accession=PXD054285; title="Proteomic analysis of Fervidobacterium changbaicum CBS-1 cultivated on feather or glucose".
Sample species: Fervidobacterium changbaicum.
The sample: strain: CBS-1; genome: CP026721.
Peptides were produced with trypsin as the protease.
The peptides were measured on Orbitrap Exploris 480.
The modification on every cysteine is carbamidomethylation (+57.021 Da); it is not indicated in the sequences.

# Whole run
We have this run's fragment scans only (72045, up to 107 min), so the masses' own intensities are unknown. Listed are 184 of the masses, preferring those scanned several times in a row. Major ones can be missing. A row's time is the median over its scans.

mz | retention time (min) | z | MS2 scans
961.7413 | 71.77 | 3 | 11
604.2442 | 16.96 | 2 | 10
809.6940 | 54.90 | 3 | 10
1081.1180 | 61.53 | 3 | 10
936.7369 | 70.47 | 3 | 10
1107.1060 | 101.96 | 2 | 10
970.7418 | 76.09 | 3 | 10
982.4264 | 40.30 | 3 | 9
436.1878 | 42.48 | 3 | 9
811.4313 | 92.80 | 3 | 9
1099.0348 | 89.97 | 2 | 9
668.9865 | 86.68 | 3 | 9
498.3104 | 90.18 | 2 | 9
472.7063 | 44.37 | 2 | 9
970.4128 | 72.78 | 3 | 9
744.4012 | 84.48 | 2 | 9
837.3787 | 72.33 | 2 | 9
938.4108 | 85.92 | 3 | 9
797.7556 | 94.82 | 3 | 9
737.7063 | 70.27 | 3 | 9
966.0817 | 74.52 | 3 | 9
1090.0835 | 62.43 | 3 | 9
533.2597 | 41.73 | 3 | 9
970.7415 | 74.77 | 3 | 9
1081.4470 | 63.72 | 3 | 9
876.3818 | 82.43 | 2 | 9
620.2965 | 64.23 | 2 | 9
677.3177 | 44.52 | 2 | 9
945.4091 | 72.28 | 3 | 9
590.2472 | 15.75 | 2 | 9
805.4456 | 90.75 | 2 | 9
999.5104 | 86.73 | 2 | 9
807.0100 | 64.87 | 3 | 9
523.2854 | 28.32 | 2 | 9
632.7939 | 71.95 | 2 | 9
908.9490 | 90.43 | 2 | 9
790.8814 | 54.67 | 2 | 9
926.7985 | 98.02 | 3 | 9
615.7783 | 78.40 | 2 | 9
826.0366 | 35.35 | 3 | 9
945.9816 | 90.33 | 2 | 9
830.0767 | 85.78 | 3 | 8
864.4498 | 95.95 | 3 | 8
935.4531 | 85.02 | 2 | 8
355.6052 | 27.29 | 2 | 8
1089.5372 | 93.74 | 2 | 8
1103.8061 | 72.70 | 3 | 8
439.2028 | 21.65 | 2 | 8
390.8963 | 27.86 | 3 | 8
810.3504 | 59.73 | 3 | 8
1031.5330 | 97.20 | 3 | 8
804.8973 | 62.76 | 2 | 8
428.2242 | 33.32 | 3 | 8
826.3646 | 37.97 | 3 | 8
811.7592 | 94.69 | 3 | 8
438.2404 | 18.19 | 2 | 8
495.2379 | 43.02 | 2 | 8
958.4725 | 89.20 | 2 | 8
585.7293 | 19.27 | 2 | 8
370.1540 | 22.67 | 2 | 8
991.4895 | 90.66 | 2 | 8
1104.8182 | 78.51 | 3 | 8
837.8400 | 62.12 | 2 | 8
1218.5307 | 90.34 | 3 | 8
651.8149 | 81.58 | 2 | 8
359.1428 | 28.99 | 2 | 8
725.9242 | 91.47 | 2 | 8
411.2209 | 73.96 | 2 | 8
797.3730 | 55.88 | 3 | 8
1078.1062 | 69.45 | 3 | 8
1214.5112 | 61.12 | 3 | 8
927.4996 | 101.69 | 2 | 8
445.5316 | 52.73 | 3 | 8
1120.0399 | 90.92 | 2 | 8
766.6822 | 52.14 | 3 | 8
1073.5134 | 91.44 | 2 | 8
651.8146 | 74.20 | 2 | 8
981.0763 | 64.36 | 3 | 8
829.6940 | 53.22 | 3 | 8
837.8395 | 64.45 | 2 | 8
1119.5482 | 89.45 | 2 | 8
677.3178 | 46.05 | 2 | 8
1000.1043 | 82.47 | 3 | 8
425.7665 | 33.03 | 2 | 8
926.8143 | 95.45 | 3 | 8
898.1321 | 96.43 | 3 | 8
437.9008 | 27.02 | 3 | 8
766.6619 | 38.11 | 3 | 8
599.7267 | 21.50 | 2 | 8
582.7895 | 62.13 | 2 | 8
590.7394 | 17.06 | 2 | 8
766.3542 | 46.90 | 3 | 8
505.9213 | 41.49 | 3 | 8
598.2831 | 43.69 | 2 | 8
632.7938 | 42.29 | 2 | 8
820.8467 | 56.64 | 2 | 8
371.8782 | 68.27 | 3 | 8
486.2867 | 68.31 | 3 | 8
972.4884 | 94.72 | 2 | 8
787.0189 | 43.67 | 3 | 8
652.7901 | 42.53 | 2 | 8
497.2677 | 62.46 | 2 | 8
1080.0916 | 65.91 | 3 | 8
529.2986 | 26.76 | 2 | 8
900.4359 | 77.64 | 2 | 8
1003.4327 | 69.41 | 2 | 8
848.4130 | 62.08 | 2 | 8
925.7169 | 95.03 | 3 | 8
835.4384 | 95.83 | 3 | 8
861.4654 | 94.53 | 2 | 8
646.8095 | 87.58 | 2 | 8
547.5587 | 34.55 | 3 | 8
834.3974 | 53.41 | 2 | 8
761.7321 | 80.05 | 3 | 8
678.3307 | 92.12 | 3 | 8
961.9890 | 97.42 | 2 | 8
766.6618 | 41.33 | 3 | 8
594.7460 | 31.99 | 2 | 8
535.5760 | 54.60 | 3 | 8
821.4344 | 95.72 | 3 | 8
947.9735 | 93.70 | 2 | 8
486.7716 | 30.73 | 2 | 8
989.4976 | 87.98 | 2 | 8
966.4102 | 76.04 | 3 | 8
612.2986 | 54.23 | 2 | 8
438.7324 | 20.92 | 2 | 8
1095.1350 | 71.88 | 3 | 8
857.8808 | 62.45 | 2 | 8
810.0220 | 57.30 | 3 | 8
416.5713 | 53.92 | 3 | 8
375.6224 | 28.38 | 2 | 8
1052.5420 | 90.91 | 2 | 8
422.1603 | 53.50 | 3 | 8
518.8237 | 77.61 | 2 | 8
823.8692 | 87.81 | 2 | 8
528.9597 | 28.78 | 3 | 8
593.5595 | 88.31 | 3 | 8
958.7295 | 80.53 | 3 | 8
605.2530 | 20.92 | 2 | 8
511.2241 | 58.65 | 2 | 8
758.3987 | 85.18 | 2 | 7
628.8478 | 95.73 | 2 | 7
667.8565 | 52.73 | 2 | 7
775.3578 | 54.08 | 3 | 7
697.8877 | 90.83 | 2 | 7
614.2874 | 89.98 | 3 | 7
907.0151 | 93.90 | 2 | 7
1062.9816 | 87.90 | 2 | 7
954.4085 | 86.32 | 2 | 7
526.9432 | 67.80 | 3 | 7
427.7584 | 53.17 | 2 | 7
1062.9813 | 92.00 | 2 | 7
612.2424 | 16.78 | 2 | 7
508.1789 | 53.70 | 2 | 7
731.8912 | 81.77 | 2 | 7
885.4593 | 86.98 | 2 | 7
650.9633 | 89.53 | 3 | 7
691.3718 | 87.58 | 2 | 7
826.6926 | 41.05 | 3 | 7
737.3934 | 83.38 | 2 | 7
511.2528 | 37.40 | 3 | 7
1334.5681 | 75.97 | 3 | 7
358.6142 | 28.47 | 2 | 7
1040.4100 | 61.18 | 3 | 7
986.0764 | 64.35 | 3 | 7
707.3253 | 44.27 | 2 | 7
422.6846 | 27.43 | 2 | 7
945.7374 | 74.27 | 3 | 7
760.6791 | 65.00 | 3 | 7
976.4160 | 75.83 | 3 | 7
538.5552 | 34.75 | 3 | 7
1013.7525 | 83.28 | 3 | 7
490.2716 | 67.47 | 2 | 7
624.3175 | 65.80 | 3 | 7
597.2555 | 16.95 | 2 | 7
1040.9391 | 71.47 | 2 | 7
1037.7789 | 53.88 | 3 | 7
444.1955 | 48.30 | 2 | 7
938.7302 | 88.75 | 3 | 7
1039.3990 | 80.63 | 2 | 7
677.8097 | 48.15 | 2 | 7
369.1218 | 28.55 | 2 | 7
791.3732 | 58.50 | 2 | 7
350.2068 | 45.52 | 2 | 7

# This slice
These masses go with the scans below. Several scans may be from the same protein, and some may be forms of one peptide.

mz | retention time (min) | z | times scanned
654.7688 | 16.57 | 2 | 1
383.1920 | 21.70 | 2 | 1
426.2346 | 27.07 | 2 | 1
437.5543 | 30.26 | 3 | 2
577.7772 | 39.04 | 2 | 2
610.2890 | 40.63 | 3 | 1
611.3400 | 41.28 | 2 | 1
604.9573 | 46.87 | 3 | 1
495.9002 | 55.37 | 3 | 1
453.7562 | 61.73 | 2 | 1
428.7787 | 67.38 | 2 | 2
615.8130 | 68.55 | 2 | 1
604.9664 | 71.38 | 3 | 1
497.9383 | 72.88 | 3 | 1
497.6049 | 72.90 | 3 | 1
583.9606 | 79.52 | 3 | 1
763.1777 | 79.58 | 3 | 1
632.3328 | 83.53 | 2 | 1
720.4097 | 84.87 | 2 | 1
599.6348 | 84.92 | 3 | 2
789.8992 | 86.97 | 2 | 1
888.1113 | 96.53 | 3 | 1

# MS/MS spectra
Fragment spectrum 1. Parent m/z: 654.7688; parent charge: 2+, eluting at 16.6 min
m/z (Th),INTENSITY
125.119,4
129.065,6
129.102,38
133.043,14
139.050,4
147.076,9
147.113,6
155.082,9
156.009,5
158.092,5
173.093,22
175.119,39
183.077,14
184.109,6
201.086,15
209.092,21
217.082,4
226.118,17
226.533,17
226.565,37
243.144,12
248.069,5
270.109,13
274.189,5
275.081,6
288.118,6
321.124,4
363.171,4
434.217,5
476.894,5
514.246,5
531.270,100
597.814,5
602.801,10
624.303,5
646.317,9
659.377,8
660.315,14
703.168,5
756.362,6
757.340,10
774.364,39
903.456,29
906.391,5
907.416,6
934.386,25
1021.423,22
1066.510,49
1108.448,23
Top hit: unknown

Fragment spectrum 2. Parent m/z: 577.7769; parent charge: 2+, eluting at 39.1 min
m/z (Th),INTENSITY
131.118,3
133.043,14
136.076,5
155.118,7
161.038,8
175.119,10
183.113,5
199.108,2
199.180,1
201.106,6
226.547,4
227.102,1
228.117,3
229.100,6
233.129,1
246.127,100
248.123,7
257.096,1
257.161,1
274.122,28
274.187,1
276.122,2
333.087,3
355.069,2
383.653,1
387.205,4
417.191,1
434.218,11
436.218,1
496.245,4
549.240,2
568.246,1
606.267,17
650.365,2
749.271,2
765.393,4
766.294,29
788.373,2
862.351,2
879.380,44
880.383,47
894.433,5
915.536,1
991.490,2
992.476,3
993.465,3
Top hit: YPEDAQYIR
Posterior probability: 90%
Next best: none
Fragment annotation: 175.119 is y1, 650.365 is y5, 765.393 is y6, 894.433 is y7, 991.490 is y8, 496.245 is y8^2, 233.129 is a2, 136.076 is imm Y
Another precursor seems to contribute: CILCGDCVR, 2+, precursor 576.75. Ions: 274.122 is b2, 274.187 is y2, 387.205 is b3, 434.218 is y3, 606.267 is y5, 766.294 is y6, 879.380 is y7

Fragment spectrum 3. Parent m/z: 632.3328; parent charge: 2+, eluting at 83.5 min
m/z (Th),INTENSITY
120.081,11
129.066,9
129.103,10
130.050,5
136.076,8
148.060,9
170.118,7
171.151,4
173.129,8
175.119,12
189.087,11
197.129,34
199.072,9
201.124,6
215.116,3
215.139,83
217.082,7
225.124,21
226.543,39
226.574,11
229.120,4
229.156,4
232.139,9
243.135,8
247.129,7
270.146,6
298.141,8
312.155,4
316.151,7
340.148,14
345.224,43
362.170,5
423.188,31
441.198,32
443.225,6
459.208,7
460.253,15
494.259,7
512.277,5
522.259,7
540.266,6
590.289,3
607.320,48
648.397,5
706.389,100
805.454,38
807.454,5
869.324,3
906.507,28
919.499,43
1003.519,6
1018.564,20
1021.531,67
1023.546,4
Top hit: EIDTVVFDLGR
Posterior probability: 99%
Next best: none
Fragment annotation: 175.119 is y1, 232.139 is y2, 345.224 is y3, 460.253 is y4, 607.320 is y5, 706.389 is y6, 805.454 is y7, 906.507 is y8, 1021.531 is y9, 243.135 is b2, 459.208 is b4, 215.116 is y2-17, 443.225 is y4-17, 590.289 is y5-17, 1003.519 is y9-18, 225.124 is b2-18, 340.148 is b3-18, 441.198 is b4-18, 540.266 is b5-18, 215.139 is a2, 173.129 is internal-TV-28, 189.087 is internal-DT-28, 199.072 is internal-DT-18, 201.124 is internal-TV, 217.082 is internal-DT, 229.120 is internal-ID, 298.141 is internal-DTV-18, 316.151 is internal-DTV, 362.170 is internal-VFD, 120.081 is imm F

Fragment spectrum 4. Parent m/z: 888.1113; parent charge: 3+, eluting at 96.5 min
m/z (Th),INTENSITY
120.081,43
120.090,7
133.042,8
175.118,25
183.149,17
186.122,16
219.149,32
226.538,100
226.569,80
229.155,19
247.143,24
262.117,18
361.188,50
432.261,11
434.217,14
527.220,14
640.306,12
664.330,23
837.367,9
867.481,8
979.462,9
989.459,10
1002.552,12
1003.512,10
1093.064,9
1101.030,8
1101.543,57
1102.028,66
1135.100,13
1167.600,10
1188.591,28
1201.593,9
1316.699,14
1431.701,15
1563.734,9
Top hit: VFNVPEWNLMDKGEISEAQLWR via the M+1 peak
Posterior probability: 90%
Next best: none
Fragment annotation: 175.118 is y1, 1002.552 is y8, 1188.591 is y10, 1316.699 is y11, 1431.701 is y12, 1101.543 is y18^2, 247.143 is b2, 361.188 is b3, 219.149 is a2, 640.306 is internal-PEWNL, 120.081 is imm F

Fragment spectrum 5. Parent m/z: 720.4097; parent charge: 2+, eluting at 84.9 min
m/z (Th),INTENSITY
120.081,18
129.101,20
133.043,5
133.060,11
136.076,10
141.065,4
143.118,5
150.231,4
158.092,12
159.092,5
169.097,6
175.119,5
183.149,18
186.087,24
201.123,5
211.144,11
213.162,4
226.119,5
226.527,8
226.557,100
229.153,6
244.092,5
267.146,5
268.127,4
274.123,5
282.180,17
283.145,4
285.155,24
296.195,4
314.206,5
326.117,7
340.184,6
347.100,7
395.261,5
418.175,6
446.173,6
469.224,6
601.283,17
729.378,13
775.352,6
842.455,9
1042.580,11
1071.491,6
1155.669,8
Top hit: NAVLSLLKPIEEN
Posterior probability: 99%
Next best: none
Fragment annotation: 133.060 is y1, 601.283 is y5, 729.378 is y6, 842.455 is y7, 1042.580 is y9, 1155.669 is y10, 186.087 is b2, 285.155 is b3, 244.092 is y2-18, 267.146 is b3-18, 268.127 is b3-17, 158.092 is a2, 296.195 is internal-LSL-18, 314.206 is internal-LSL, 340.184 is internal-PIE

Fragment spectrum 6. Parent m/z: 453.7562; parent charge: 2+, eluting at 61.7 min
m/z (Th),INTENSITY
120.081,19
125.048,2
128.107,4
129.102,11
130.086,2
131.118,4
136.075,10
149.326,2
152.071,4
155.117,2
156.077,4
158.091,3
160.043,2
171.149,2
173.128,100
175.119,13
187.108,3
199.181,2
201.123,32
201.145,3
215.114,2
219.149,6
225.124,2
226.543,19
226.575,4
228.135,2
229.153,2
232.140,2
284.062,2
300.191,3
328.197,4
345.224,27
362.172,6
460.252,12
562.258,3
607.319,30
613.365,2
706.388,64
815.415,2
Against scan 3, this peptide measures about 357.15 Da lighter. Recurring here: that scan's y1, y2, y3, y4, y5 and y6.
Top hit: TVVFDLGR
Posterior probability: 99%
Next best: none
Fragment annotation: 175.119 is y1, 232.140 is y2, 345.224 is y3, 460.252 is y4, 607.319 is y5, 706.388 is y6, 201.123 is b2, 300.191 is b3, 158.091 is y1-17, 215.114 is y2-17, 328.197 is y3-17, 173.128 is a2, 362.172 is internal-VFD, 120.081 is imm F

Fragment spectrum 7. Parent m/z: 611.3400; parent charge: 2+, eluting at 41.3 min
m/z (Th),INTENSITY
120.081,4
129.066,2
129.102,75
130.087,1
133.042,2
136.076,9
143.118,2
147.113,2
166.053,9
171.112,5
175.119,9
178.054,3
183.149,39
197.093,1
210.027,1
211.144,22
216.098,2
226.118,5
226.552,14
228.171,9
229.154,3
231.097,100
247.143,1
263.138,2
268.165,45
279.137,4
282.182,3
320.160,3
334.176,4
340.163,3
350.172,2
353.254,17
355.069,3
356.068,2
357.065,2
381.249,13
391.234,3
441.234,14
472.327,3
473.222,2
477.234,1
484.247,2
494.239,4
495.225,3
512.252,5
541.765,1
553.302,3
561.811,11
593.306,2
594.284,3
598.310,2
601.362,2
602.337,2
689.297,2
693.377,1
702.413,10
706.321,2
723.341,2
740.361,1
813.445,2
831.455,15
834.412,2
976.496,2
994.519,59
Top hit: unassigned

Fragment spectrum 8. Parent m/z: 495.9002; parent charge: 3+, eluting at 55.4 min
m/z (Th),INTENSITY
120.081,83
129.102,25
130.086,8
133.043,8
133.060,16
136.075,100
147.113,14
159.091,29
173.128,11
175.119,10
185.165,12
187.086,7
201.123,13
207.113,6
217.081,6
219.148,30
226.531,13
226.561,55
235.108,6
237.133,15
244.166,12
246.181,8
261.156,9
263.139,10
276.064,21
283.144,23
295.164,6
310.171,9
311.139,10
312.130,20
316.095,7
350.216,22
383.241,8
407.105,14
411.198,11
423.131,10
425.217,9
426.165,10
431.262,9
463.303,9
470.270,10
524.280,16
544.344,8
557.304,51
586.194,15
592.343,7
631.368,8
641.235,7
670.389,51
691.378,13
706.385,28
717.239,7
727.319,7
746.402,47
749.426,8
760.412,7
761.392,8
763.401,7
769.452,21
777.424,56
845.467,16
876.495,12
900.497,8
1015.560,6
Top hit: YFDCMVISSHVK
Posterior probability: 99%
Next best: none
Fragment annotation: 147.113 is y1, 246.181 is y2, 383.241 is y3, 470.270 is y4, 557.304 is y5, 670.389 is y6, 769.452 is y7, 900.497 is y8, 311.139 is b2, 426.165 is b3, 586.194 is b4, 717.239 is b5, 129.102 is y1-18, 130.086 is y1-17, 283.144 is a2, 312.130 is internal-SSH, 407.105 is internal-DCM, 411.198 is internal-SSHV, 423.131 is internal-FDC, 425.217 is internal-ISSH, 120.081 is imm F, 133.043 is imm C(cam), 136.075 is imm Y

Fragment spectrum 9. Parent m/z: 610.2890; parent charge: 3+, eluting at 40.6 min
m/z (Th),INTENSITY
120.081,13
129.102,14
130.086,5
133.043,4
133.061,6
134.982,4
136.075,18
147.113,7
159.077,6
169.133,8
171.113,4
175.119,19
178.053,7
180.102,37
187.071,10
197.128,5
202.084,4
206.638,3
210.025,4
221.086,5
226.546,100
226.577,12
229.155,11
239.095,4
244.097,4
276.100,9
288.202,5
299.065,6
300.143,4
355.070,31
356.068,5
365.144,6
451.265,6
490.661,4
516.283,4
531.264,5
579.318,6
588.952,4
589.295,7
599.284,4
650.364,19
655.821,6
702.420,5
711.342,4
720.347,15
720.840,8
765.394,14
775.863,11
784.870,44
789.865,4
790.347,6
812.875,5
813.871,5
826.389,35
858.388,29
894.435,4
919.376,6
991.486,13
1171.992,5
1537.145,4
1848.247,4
Relative to scan 2, the neutral mass is about 674.31 Da heavier. Recurring here: that scan's y1, y5, y6, y7 and y8.
Top hit: IM(ox)EERYPEDAQYIR
Posterior probability: 99%
Next best: none
Fragment annotation: 175.119 is y1, 288.202 is y2, 451.265 is y3, 579.318 is y4, 650.364 is y5, 765.394 is y6, 894.435 is y7, 991.486 is y8, 655.821 is y10^2, 720.347 is y11^2, 784.870 is y12^2, 858.388 is y13^2, 711.342 is y11-18^2, 775.863 is y12-18^2, 826.389 is y13-64^2, 197.128 is b2-64, 588.952 is parent-64^3, 136.075 is imm Y

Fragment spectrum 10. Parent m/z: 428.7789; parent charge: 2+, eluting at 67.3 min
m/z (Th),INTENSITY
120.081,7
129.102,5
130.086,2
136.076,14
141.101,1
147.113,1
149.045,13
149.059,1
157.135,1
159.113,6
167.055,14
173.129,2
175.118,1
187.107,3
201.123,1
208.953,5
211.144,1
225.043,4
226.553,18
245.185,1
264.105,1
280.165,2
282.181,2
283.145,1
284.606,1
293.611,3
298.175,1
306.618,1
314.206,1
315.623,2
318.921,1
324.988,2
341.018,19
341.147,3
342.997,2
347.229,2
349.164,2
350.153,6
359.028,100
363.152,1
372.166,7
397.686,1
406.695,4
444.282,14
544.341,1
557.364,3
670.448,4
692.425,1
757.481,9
Top hit: VSLLPSLK
Posterior probability: 99%
Next best: none
Fragment annotation: 147.113 is y1, 347.229 is y3, 444.282 is y4, 557.364 is y5, 670.448 is y6, 757.481 is y7, 187.107 is b2, 129.102 is y1-18, 130.086 is y1-17, 282.181 is b3-18, 159.113 is a2

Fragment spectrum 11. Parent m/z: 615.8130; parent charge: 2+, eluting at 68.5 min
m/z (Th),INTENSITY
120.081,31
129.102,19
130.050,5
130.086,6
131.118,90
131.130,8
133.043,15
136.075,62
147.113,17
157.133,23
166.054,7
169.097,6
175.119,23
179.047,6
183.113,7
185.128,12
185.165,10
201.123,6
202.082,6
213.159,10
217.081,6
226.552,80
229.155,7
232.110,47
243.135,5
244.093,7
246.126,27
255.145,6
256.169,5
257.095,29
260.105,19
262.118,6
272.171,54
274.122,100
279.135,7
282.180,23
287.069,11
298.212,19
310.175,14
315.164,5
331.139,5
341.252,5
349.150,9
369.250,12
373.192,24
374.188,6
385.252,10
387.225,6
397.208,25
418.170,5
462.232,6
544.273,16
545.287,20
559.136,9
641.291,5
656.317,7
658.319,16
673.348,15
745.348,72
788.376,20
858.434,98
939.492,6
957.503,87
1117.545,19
Top hit: LCVLSNFSYK
Posterior probability: 99%
Next best: none
Fragment annotation: 147.113 is y1, 310.175 is y2, 397.208 is y3, 544.273 is y4, 658.319 is y5, 745.348 is y6, 858.434 is y7, 957.503 is y8, 274.122 is b2, 373.192 is b3, 129.102 is y1-18, 130.086 is y1-17, 641.291 is y5-17, 939.492 is y8-18, 246.126 is a2, 183.113 is internal-LS-18, 185.165 is internal-VL-28, 201.123 is internal-LS, 202.082 is internal-SN, 213.159 is internal-VL, 232.110 is internal-CV-28, 260.105 is internal-CV, 262.118 is internal-NF, 315.164 is internal-LSN, 331.139 is internal-SNF-18, 349.150 is internal-SNF, 462.232 is internal-LSNF, 120.081 is imm F, 133.043 is imm C(cam), 136.075 is imm Y

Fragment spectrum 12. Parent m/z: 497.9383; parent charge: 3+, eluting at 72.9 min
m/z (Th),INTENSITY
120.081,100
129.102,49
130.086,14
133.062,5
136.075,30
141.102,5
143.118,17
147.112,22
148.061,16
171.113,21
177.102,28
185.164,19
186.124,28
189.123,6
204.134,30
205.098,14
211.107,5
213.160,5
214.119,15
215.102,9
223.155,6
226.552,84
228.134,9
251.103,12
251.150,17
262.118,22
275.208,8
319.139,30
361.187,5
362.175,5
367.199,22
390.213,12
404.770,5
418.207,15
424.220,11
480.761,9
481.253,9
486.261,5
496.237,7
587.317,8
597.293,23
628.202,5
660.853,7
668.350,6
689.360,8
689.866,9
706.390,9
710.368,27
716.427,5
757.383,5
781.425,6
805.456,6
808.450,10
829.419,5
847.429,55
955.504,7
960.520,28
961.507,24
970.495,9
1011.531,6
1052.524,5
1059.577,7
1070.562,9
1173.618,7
Top hit: LGFNVIHLTEYGK via the M+1 peak
Posterior probability: 99%
Next best: none
Fragment annotation: 147.112 is y1, 204.134 is y2, 367.199 is y3, 496.237 is y4, 597.293 is y5, 710.368 is y6, 847.429 is y7, 424.220 is y7^2, 960.520 is y8, 480.761 is y8^2, 1059.577 is y9, 1173.618 is y10, 587.317 is y10^2, 660.853 is y11^2, 689.360 is y12^2, 171.113 is b2, 781.425 is b7, 129.102 is y1-18, 130.086 is y1-17, 186.124 is y2-18, 829.419 is y7-18, 143.118 is a2, 177.102 is internal-GF-28, 185.164 is internal-VI-28, 205.098 is internal-GF, 213.160 is internal-VI, 214.119 is internal-NV, 223.155 is internal-IH-28, 251.150 is internal-IH, 262.118 is internal-FN, 319.139 is internal-GFN, 361.187 is internal-FNV, 418.207 is internal-GFNV, 120.081 is imm F, 136.075 is imm Y, 689.866 is y12^2+i

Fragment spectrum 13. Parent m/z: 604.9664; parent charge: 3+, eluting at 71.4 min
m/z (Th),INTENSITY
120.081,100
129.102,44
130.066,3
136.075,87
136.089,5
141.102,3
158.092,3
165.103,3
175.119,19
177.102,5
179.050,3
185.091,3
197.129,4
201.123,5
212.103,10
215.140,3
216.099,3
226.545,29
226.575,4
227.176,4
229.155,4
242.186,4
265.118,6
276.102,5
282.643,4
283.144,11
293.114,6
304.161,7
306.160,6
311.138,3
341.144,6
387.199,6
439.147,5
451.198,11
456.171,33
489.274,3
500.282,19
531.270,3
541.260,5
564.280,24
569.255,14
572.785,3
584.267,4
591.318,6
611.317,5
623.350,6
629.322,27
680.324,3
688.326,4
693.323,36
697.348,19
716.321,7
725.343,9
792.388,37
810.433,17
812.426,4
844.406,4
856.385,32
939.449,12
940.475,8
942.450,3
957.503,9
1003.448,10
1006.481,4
Top hit: IKPNEDIFYELM(ox)ER
Posterior probability: 99%
Next best: none
Fragment annotation: 175.119 is y1, 304.161 is y2, 451.198 is y3, 564.280 is y4, 282.643 is y4^2, 693.323 is y5, 856.385 is y6, 1003.448 is y7, 242.186 is b2, 697.348 is b6, 810.433 is b7, 957.503 is b8, 158.092 is y1-17, 387.199 is y3-64, 500.282 is y4-64, 629.322 is y5-64, 792.388 is y6-64, 939.449 is y7-64, 680.324 is b6-17, 940.475 is b8-17, 212.103 is internal-PN, 265.118 is internal-YE-28, 283.144 is internal-FY-28, 293.114 is internal-YE, 311.138 is internal-FY, 341.144 is internal-PNE, 456.171 is internal-PNED, 569.255 is internal-PNEDI, 716.321 is internal-PNEDIF, 120.081 is imm F, 136.075 is imm Y

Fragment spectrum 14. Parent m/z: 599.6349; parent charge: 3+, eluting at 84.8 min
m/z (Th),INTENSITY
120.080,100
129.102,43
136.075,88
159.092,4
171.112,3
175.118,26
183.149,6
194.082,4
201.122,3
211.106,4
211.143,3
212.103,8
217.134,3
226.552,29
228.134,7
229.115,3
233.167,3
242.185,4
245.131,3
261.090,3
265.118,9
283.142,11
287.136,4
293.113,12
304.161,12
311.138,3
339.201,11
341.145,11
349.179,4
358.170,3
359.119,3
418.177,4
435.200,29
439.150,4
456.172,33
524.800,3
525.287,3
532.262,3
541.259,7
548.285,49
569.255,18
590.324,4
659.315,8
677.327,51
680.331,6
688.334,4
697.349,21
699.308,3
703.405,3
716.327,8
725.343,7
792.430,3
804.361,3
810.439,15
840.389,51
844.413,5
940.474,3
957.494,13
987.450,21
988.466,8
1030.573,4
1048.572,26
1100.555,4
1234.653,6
Against scan 13, this peptide measures about 15.99 Da lighter. Recurring here: scan 13's b2, b6, b7, b8, y1 and y2. Shifted by that mass: that scan's y3 to 435.200, y4 to 548.285, y5 to 677.327, y6 to 840.389, y7 to 987.450.
Top hit: IKPNEDIFYELMER
Posterior probability: 98%
Next best: none
Fragment annotation: 175.118 is y1, 304.161 is y2, 435.200 is y3, 548.285 is y4, 677.327 is y5, 840.389 is y6, 987.450 is y7, 1100.555 is y8, 242.185 is b2, 697.349 is b6, 349.179 is b6^2, 810.439 is b7, 957.494 is b8, 287.136 is y2-17, 418.177 is y3-17, 659.315 is y5-18, 680.331 is b6-17, 792.430 is b7-18, 940.474 is b8-17, 201.122 is internal-DI-28, 212.103 is internal-PN, 217.134 is internal-LM-28, 229.115 is internal-DI, 245.131 is internal-LM, 261.090 is internal-ME, 265.118 is internal-YE-28, 283.142 is internal-FY-28, 293.113 is internal-YE, 311.138 is internal-FY, 341.145 is internal-PNE, 359.119 is internal-NED, 456.172 is internal-PNED, 569.255 is internal-PNEDI, 716.327 is internal-PNEDIF, 120.080 is imm F, 136.075 is imm Y

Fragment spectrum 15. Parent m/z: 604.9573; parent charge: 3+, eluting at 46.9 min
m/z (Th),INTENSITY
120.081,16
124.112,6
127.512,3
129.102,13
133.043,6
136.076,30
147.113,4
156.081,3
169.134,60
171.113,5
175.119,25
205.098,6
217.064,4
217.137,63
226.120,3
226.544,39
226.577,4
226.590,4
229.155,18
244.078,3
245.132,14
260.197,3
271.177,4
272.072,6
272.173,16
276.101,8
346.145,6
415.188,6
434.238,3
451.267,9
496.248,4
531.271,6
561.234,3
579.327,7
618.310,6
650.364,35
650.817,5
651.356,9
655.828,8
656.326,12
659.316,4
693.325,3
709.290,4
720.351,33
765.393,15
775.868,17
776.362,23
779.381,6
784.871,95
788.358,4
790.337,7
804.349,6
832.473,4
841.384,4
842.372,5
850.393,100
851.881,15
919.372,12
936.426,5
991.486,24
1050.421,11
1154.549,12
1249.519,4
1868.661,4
Against scan 9, this peptide measures about 16.00 Da lighter. The peaks in common include that scan's y3, y4, y5, y6, y8, y10^2, y11^2 and y12^2. Moved by the same mass, divided by the ion's charge: scan 9's y13^2 to 850.393.
Top hit: IMEERYPEDAQYIR
Posterior probability: 99%
Next best: none
Fragment annotation: 175.119 is y1, 451.267 is y3, 579.327 is y4, 650.364 is y5, 765.393 is y6, 991.486 is y8, 496.248 is y8^2, 1154.549 is y9, 655.828 is y10^2, 720.351 is y11^2, 784.871 is y12^2, 850.393 is y13^2, 245.132 is b2, 659.316 is b5, 271.177 is y2-17, 434.238 is y3-17, 775.868 is y12-18^2, 776.362 is y12-17^2, 841.384 is y13-18^2, 217.137 is a2, 136.076 is imm Y, 656.326 is y10^2+i

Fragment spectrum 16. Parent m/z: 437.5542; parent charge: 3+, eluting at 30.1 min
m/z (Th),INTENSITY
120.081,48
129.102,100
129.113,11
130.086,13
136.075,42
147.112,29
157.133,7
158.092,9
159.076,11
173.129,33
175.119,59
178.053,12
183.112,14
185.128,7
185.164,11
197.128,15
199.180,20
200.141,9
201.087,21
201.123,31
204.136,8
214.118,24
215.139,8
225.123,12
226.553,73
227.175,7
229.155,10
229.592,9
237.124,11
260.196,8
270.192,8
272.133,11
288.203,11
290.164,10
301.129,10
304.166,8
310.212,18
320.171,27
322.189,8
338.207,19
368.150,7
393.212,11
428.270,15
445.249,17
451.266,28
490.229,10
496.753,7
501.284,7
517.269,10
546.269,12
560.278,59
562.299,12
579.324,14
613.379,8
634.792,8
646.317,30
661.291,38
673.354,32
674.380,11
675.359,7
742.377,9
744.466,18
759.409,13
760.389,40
Against scan 15, this peptide measures about 502.21 Da lighter. Shared peaks include that scan's y1, y3 and y4.
Top hit: RYPEDAQYIR
Posterior probability: 99%
Next best: none
Fragment annotation: 175.119 is y1, 288.203 is y2, 451.266 is y3, 579.324 is y4, 290.164 is y4^2, 320.171 is b2, 546.269 is b4, 661.291 is b5, 158.092 is y1-17, 270.192 is y2-18, 562.299 is y4-17, 129.113 is a1, 136.075 is imm Y

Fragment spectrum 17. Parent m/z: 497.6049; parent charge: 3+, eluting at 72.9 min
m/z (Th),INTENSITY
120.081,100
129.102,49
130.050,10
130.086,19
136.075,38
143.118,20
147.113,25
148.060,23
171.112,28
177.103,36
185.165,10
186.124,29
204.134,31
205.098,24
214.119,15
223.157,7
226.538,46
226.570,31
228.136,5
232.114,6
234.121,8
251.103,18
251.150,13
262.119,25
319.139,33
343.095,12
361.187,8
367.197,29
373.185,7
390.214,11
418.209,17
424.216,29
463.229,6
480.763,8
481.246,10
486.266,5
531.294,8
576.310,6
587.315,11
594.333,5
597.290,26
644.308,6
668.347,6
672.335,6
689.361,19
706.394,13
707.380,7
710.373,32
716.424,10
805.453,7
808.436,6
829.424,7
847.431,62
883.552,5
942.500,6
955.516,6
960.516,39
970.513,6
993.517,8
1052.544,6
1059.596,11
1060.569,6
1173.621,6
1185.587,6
Top hit: LGFNVIHLTEYGK
Posterior probability: 99%
Next best: none
Fragment annotation: 147.113 is y1, 204.134 is y2, 367.197 is y3, 597.290 is y5, 710.373 is y6, 847.431 is y7, 424.216 is y7^2, 960.516 is y8, 480.763 is y8^2, 1059.596 is y9, 1173.621 is y10, 587.315 is y10^2, 689.361 is y12^2, 171.112 is b2, 531.294 is b5, 129.102 is y1-18, 130.086 is y1-17, 186.124 is y2-18, 829.424 is y7-18, 942.500 is y8-18, 143.118 is a2, 177.103 is internal-GF-28, 205.098 is internal-GF, 214.119 is internal-NV, 223.157 is internal-IH-28, 234.121 is internal-FN-28, 251.150 is internal-IH, 262.119 is internal-FN, 319.139 is internal-GFN, 361.187 is internal-FNV, 418.209 is internal-GFNV, 120.081 is imm F, 136.075 is imm Y

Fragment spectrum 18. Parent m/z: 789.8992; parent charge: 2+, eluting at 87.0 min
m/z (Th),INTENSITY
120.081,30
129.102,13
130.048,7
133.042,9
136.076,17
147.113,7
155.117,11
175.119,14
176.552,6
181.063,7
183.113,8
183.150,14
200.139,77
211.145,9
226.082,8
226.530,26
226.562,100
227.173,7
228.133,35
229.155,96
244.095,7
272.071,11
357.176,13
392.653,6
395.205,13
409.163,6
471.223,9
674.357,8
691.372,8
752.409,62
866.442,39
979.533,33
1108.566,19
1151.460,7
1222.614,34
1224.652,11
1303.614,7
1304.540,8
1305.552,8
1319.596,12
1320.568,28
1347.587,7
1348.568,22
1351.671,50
Top hit: NIENELNPFLGYR
Posterior probability: 99%
Next best: none
Fragment annotation: 175.119 is y1, 395.205 is y3, 752.409 is y6, 866.442 is y7, 979.533 is y8, 1108.566 is y9, 1222.614 is y10, 1351.671 is y11, 228.133 is b2, 357.176 is b3, 471.223 is b4, 200.139 is a2, 120.081 is imm F, 136.076 is imm Y

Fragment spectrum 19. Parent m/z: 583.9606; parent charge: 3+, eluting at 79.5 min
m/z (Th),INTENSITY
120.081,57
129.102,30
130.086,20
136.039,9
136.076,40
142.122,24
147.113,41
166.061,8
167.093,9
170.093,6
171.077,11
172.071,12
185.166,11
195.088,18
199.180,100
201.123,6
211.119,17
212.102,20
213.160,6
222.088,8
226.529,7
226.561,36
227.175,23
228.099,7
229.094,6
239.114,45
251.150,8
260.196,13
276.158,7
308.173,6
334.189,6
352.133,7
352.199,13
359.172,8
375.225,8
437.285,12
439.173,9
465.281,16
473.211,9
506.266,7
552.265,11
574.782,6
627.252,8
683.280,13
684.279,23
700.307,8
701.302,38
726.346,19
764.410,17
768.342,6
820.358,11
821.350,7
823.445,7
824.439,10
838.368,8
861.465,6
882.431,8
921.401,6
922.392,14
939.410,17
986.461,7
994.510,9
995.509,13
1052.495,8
Top hit: VLIHWDPYGYMVEK
Posterior probability: 99%
Next best: none
Fragment annotation: 147.113 is y1, 276.158 is y2, 375.225 is y3, 506.266 is y4, 726.346 is y6, 986.461 is y8, 213.160 is b2, 764.410 is b6, 861.465 is b7, 129.102 is y1-18, 130.086 is y1-17, 185.166 is a2, 136.076 is imm Y

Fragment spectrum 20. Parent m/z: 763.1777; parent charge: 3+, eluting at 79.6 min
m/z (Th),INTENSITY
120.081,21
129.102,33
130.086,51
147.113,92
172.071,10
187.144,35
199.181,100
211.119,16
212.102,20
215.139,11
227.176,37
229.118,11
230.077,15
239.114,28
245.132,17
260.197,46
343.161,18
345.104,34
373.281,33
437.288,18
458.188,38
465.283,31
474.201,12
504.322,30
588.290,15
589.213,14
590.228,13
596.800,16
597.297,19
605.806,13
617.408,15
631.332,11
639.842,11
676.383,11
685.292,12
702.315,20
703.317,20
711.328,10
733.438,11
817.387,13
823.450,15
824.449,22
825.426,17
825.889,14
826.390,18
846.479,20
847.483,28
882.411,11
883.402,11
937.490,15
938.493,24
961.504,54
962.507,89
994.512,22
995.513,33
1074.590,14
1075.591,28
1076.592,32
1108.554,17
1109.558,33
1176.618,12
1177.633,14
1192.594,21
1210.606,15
Top hit: no confident match
Seems to contain ions of: IITHPNFNGNTLDNDIMLIK, 3+, precursor 761.73. Ions: 147.113 is y1, 227.176 is b2, 260.197 is y2, 373.281 is y3, 465.283 is b4, 504.322 is y4, 617.408 is y5, 823.450 is b7, 846.479 is y7, 937.490 is b8, 961.504 is y8, 994.512 is b9, 1074.590 is y9, 1108.554 is b10

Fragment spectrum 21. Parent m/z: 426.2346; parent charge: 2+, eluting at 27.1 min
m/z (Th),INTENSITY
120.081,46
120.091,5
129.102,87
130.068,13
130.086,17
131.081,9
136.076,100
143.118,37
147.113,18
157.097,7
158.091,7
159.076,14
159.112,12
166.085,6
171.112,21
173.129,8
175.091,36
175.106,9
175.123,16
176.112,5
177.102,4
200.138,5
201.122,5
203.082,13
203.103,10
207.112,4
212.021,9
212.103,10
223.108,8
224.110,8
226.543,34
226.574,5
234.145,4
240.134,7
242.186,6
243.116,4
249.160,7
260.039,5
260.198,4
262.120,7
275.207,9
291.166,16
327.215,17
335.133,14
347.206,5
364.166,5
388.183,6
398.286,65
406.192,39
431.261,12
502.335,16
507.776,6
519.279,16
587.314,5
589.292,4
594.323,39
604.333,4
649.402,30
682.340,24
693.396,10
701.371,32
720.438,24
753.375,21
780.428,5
Top hit: ASVYGNLK
Posterior probability: 99%
Next best: none
Fragment annotation: 147.113 is y1, 260.198 is y2, 431.261 is y4, 594.323 is y5, 693.396 is y6, 347.206 is y6^2, 780.428 is y7, 159.076 is b2, 129.102 is y1-18, 130.086 is y1-17, 242.186 is y2-18, 240.134 is b3-18, 131.081 is a2, 335.133 is internal-YGN, 136.076 is imm Y
Another precursor seems to contribute: VAYLDGSK, 2+, precursor 426.73. Ions: 171.112 is b2, 234.145 is y2, 291.166 is y3, 406.192 is y4, 519.279 is y5, 682.340 is y6, 753.375 is y7

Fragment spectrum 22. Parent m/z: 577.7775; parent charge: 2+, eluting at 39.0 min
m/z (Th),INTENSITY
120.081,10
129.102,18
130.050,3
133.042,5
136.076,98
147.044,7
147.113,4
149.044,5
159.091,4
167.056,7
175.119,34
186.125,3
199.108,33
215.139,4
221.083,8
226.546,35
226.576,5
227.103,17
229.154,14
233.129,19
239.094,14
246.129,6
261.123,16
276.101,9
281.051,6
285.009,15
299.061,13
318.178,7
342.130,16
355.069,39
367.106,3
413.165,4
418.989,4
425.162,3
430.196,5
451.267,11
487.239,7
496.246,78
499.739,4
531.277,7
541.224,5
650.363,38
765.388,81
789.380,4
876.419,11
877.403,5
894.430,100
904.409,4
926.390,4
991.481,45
Same precursor as scan 2 and at about the same time. Recurring here: that scan's y1, y5, y6, y7, y8 and y8^2.
Top hit: YPEDAQYIR
Posterior probability: 99%
Next best: none
Fragment annotation: 175.119 is y1, 451.267 is y3, 650.363 is y5, 765.388 is y6, 894.430 is y7, 991.481 is y8, 496.246 is y8^2, 261.123 is b2, 876.419 is y7-18, 877.403 is y7-17, 487.239 is y8-18^2, 233.129 is a2, 199.108 is internal-PE-28, 227.103 is internal-PE, 342.130 is internal-PED, 413.165 is internal-PEDA, 541.224 is internal-PEDAQ, 136.076 is imm Y

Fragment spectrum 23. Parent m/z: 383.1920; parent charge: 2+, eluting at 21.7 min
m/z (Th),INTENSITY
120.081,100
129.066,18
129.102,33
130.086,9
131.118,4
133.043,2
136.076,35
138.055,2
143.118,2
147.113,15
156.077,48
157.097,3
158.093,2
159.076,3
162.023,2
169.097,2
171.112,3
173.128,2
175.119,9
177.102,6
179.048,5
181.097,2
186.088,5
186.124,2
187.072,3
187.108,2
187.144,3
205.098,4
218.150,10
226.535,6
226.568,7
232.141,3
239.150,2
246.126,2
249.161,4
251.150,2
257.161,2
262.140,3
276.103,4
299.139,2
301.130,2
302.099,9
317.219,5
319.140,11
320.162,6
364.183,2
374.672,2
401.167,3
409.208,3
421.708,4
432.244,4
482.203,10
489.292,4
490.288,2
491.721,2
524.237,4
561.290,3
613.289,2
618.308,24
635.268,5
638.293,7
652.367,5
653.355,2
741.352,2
Top hit: FGEDVAK
Posterior probability: 99%
Next best: none
Fragment annotation: 147.113 is y1, 218.150 is y2, 317.219 is y3, 432.244 is y4, 561.290 is y5, 618.308 is y6, 205.098 is b2, 129.102 is y1-18, 130.086 is y1-17, 177.102 is a2, 302.099 is internal-GED, 401.167 is internal-GEDV, 120.081 is imm F

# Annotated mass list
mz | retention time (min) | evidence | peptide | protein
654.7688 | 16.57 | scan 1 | unknown | -
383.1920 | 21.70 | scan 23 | FGEDVAK | HAD family phosphatase (A0ABX5QUK2)
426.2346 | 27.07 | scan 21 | ASVYGNLK | ptsP
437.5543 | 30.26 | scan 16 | RYPEDAQYIR | HAD family phosphatase (A0ABX5QUK2)
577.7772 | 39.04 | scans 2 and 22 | YPEDAQYIR | HAD family phosphatase (A0ABX5QUK2)
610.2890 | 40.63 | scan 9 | IM(ox)EERYPEDAQYIR | HAD family phosphatase (A0ABX5QUK2)
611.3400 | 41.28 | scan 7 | unknown | -
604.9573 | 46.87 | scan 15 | IMEERYPEDAQYIR | HAD family phosphatase (A0ABX5QUK2)
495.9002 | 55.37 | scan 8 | YFDCMVISSHVK | HAD family phosphatase (A0ABX5QUK2)
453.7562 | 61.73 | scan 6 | TVVFDLGR | HAD family phosphatase (A0ABX5QUK2)
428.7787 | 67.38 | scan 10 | VSLLPSLK | HAD family phosphatase (A0ABX5QUK2)
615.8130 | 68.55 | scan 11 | LCVLSNFSYK | HAD family phosphatase (A0ABX5QUK2)
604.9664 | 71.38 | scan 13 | IKPNEDIFYELM(ox)ER | HAD family phosphatase (A0ABX5QUK2)
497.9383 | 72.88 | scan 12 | LGFNVIHLTEYGK via the M+1 peak | HAD family phosphatase (A0ABX5QUK2)
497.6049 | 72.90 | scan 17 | LGFNVIHLTEYGK | HAD family phosphatase (A0ABX5QUK2)
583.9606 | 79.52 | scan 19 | VLIHWDPYGYMVEK | HAD family phosphatase (A0ABX5QUK2)
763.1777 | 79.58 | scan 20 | unknown | -
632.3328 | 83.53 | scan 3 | EIDTVVFDLGR | HAD family phosphatase (A0ABX5QUK2)
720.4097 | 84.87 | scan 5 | NAVLSLLKPIEEN | HAD family phosphatase (A0ABX5QUK2)
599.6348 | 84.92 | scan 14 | IKPNEDIFYELMER | HAD family phosphatase (A0ABX5QUK2)
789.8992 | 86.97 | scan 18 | NIENELNPFLGYR | ptsP
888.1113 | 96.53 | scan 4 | VFNVPEWNLMDKGEISEAQLWR via the M+1 peak | HAD family phosphatase (A0ABX5QUK2)

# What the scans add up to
- Scans 2, 3, 4, 5, 6, 8, 9, 10, 11, 12, 13, 14, 15, 16, 17, 19, 22 and 23: 14 peptides of HAD family phosphatase (CBS1_08855, A0ABX5QUK2). These scans cover residues 8-39, 45-80, 84-104, 110-119, 133-144, 146-159 and 183-195 of its 209 residues.
- Scans 18 and 21: 2 peptides of Phosphoenolpyruvate-protein phosphotransferase (ptsP, A0ABX5QS29). These scans cover residues 344-356 and 378-385 of its 554 residues.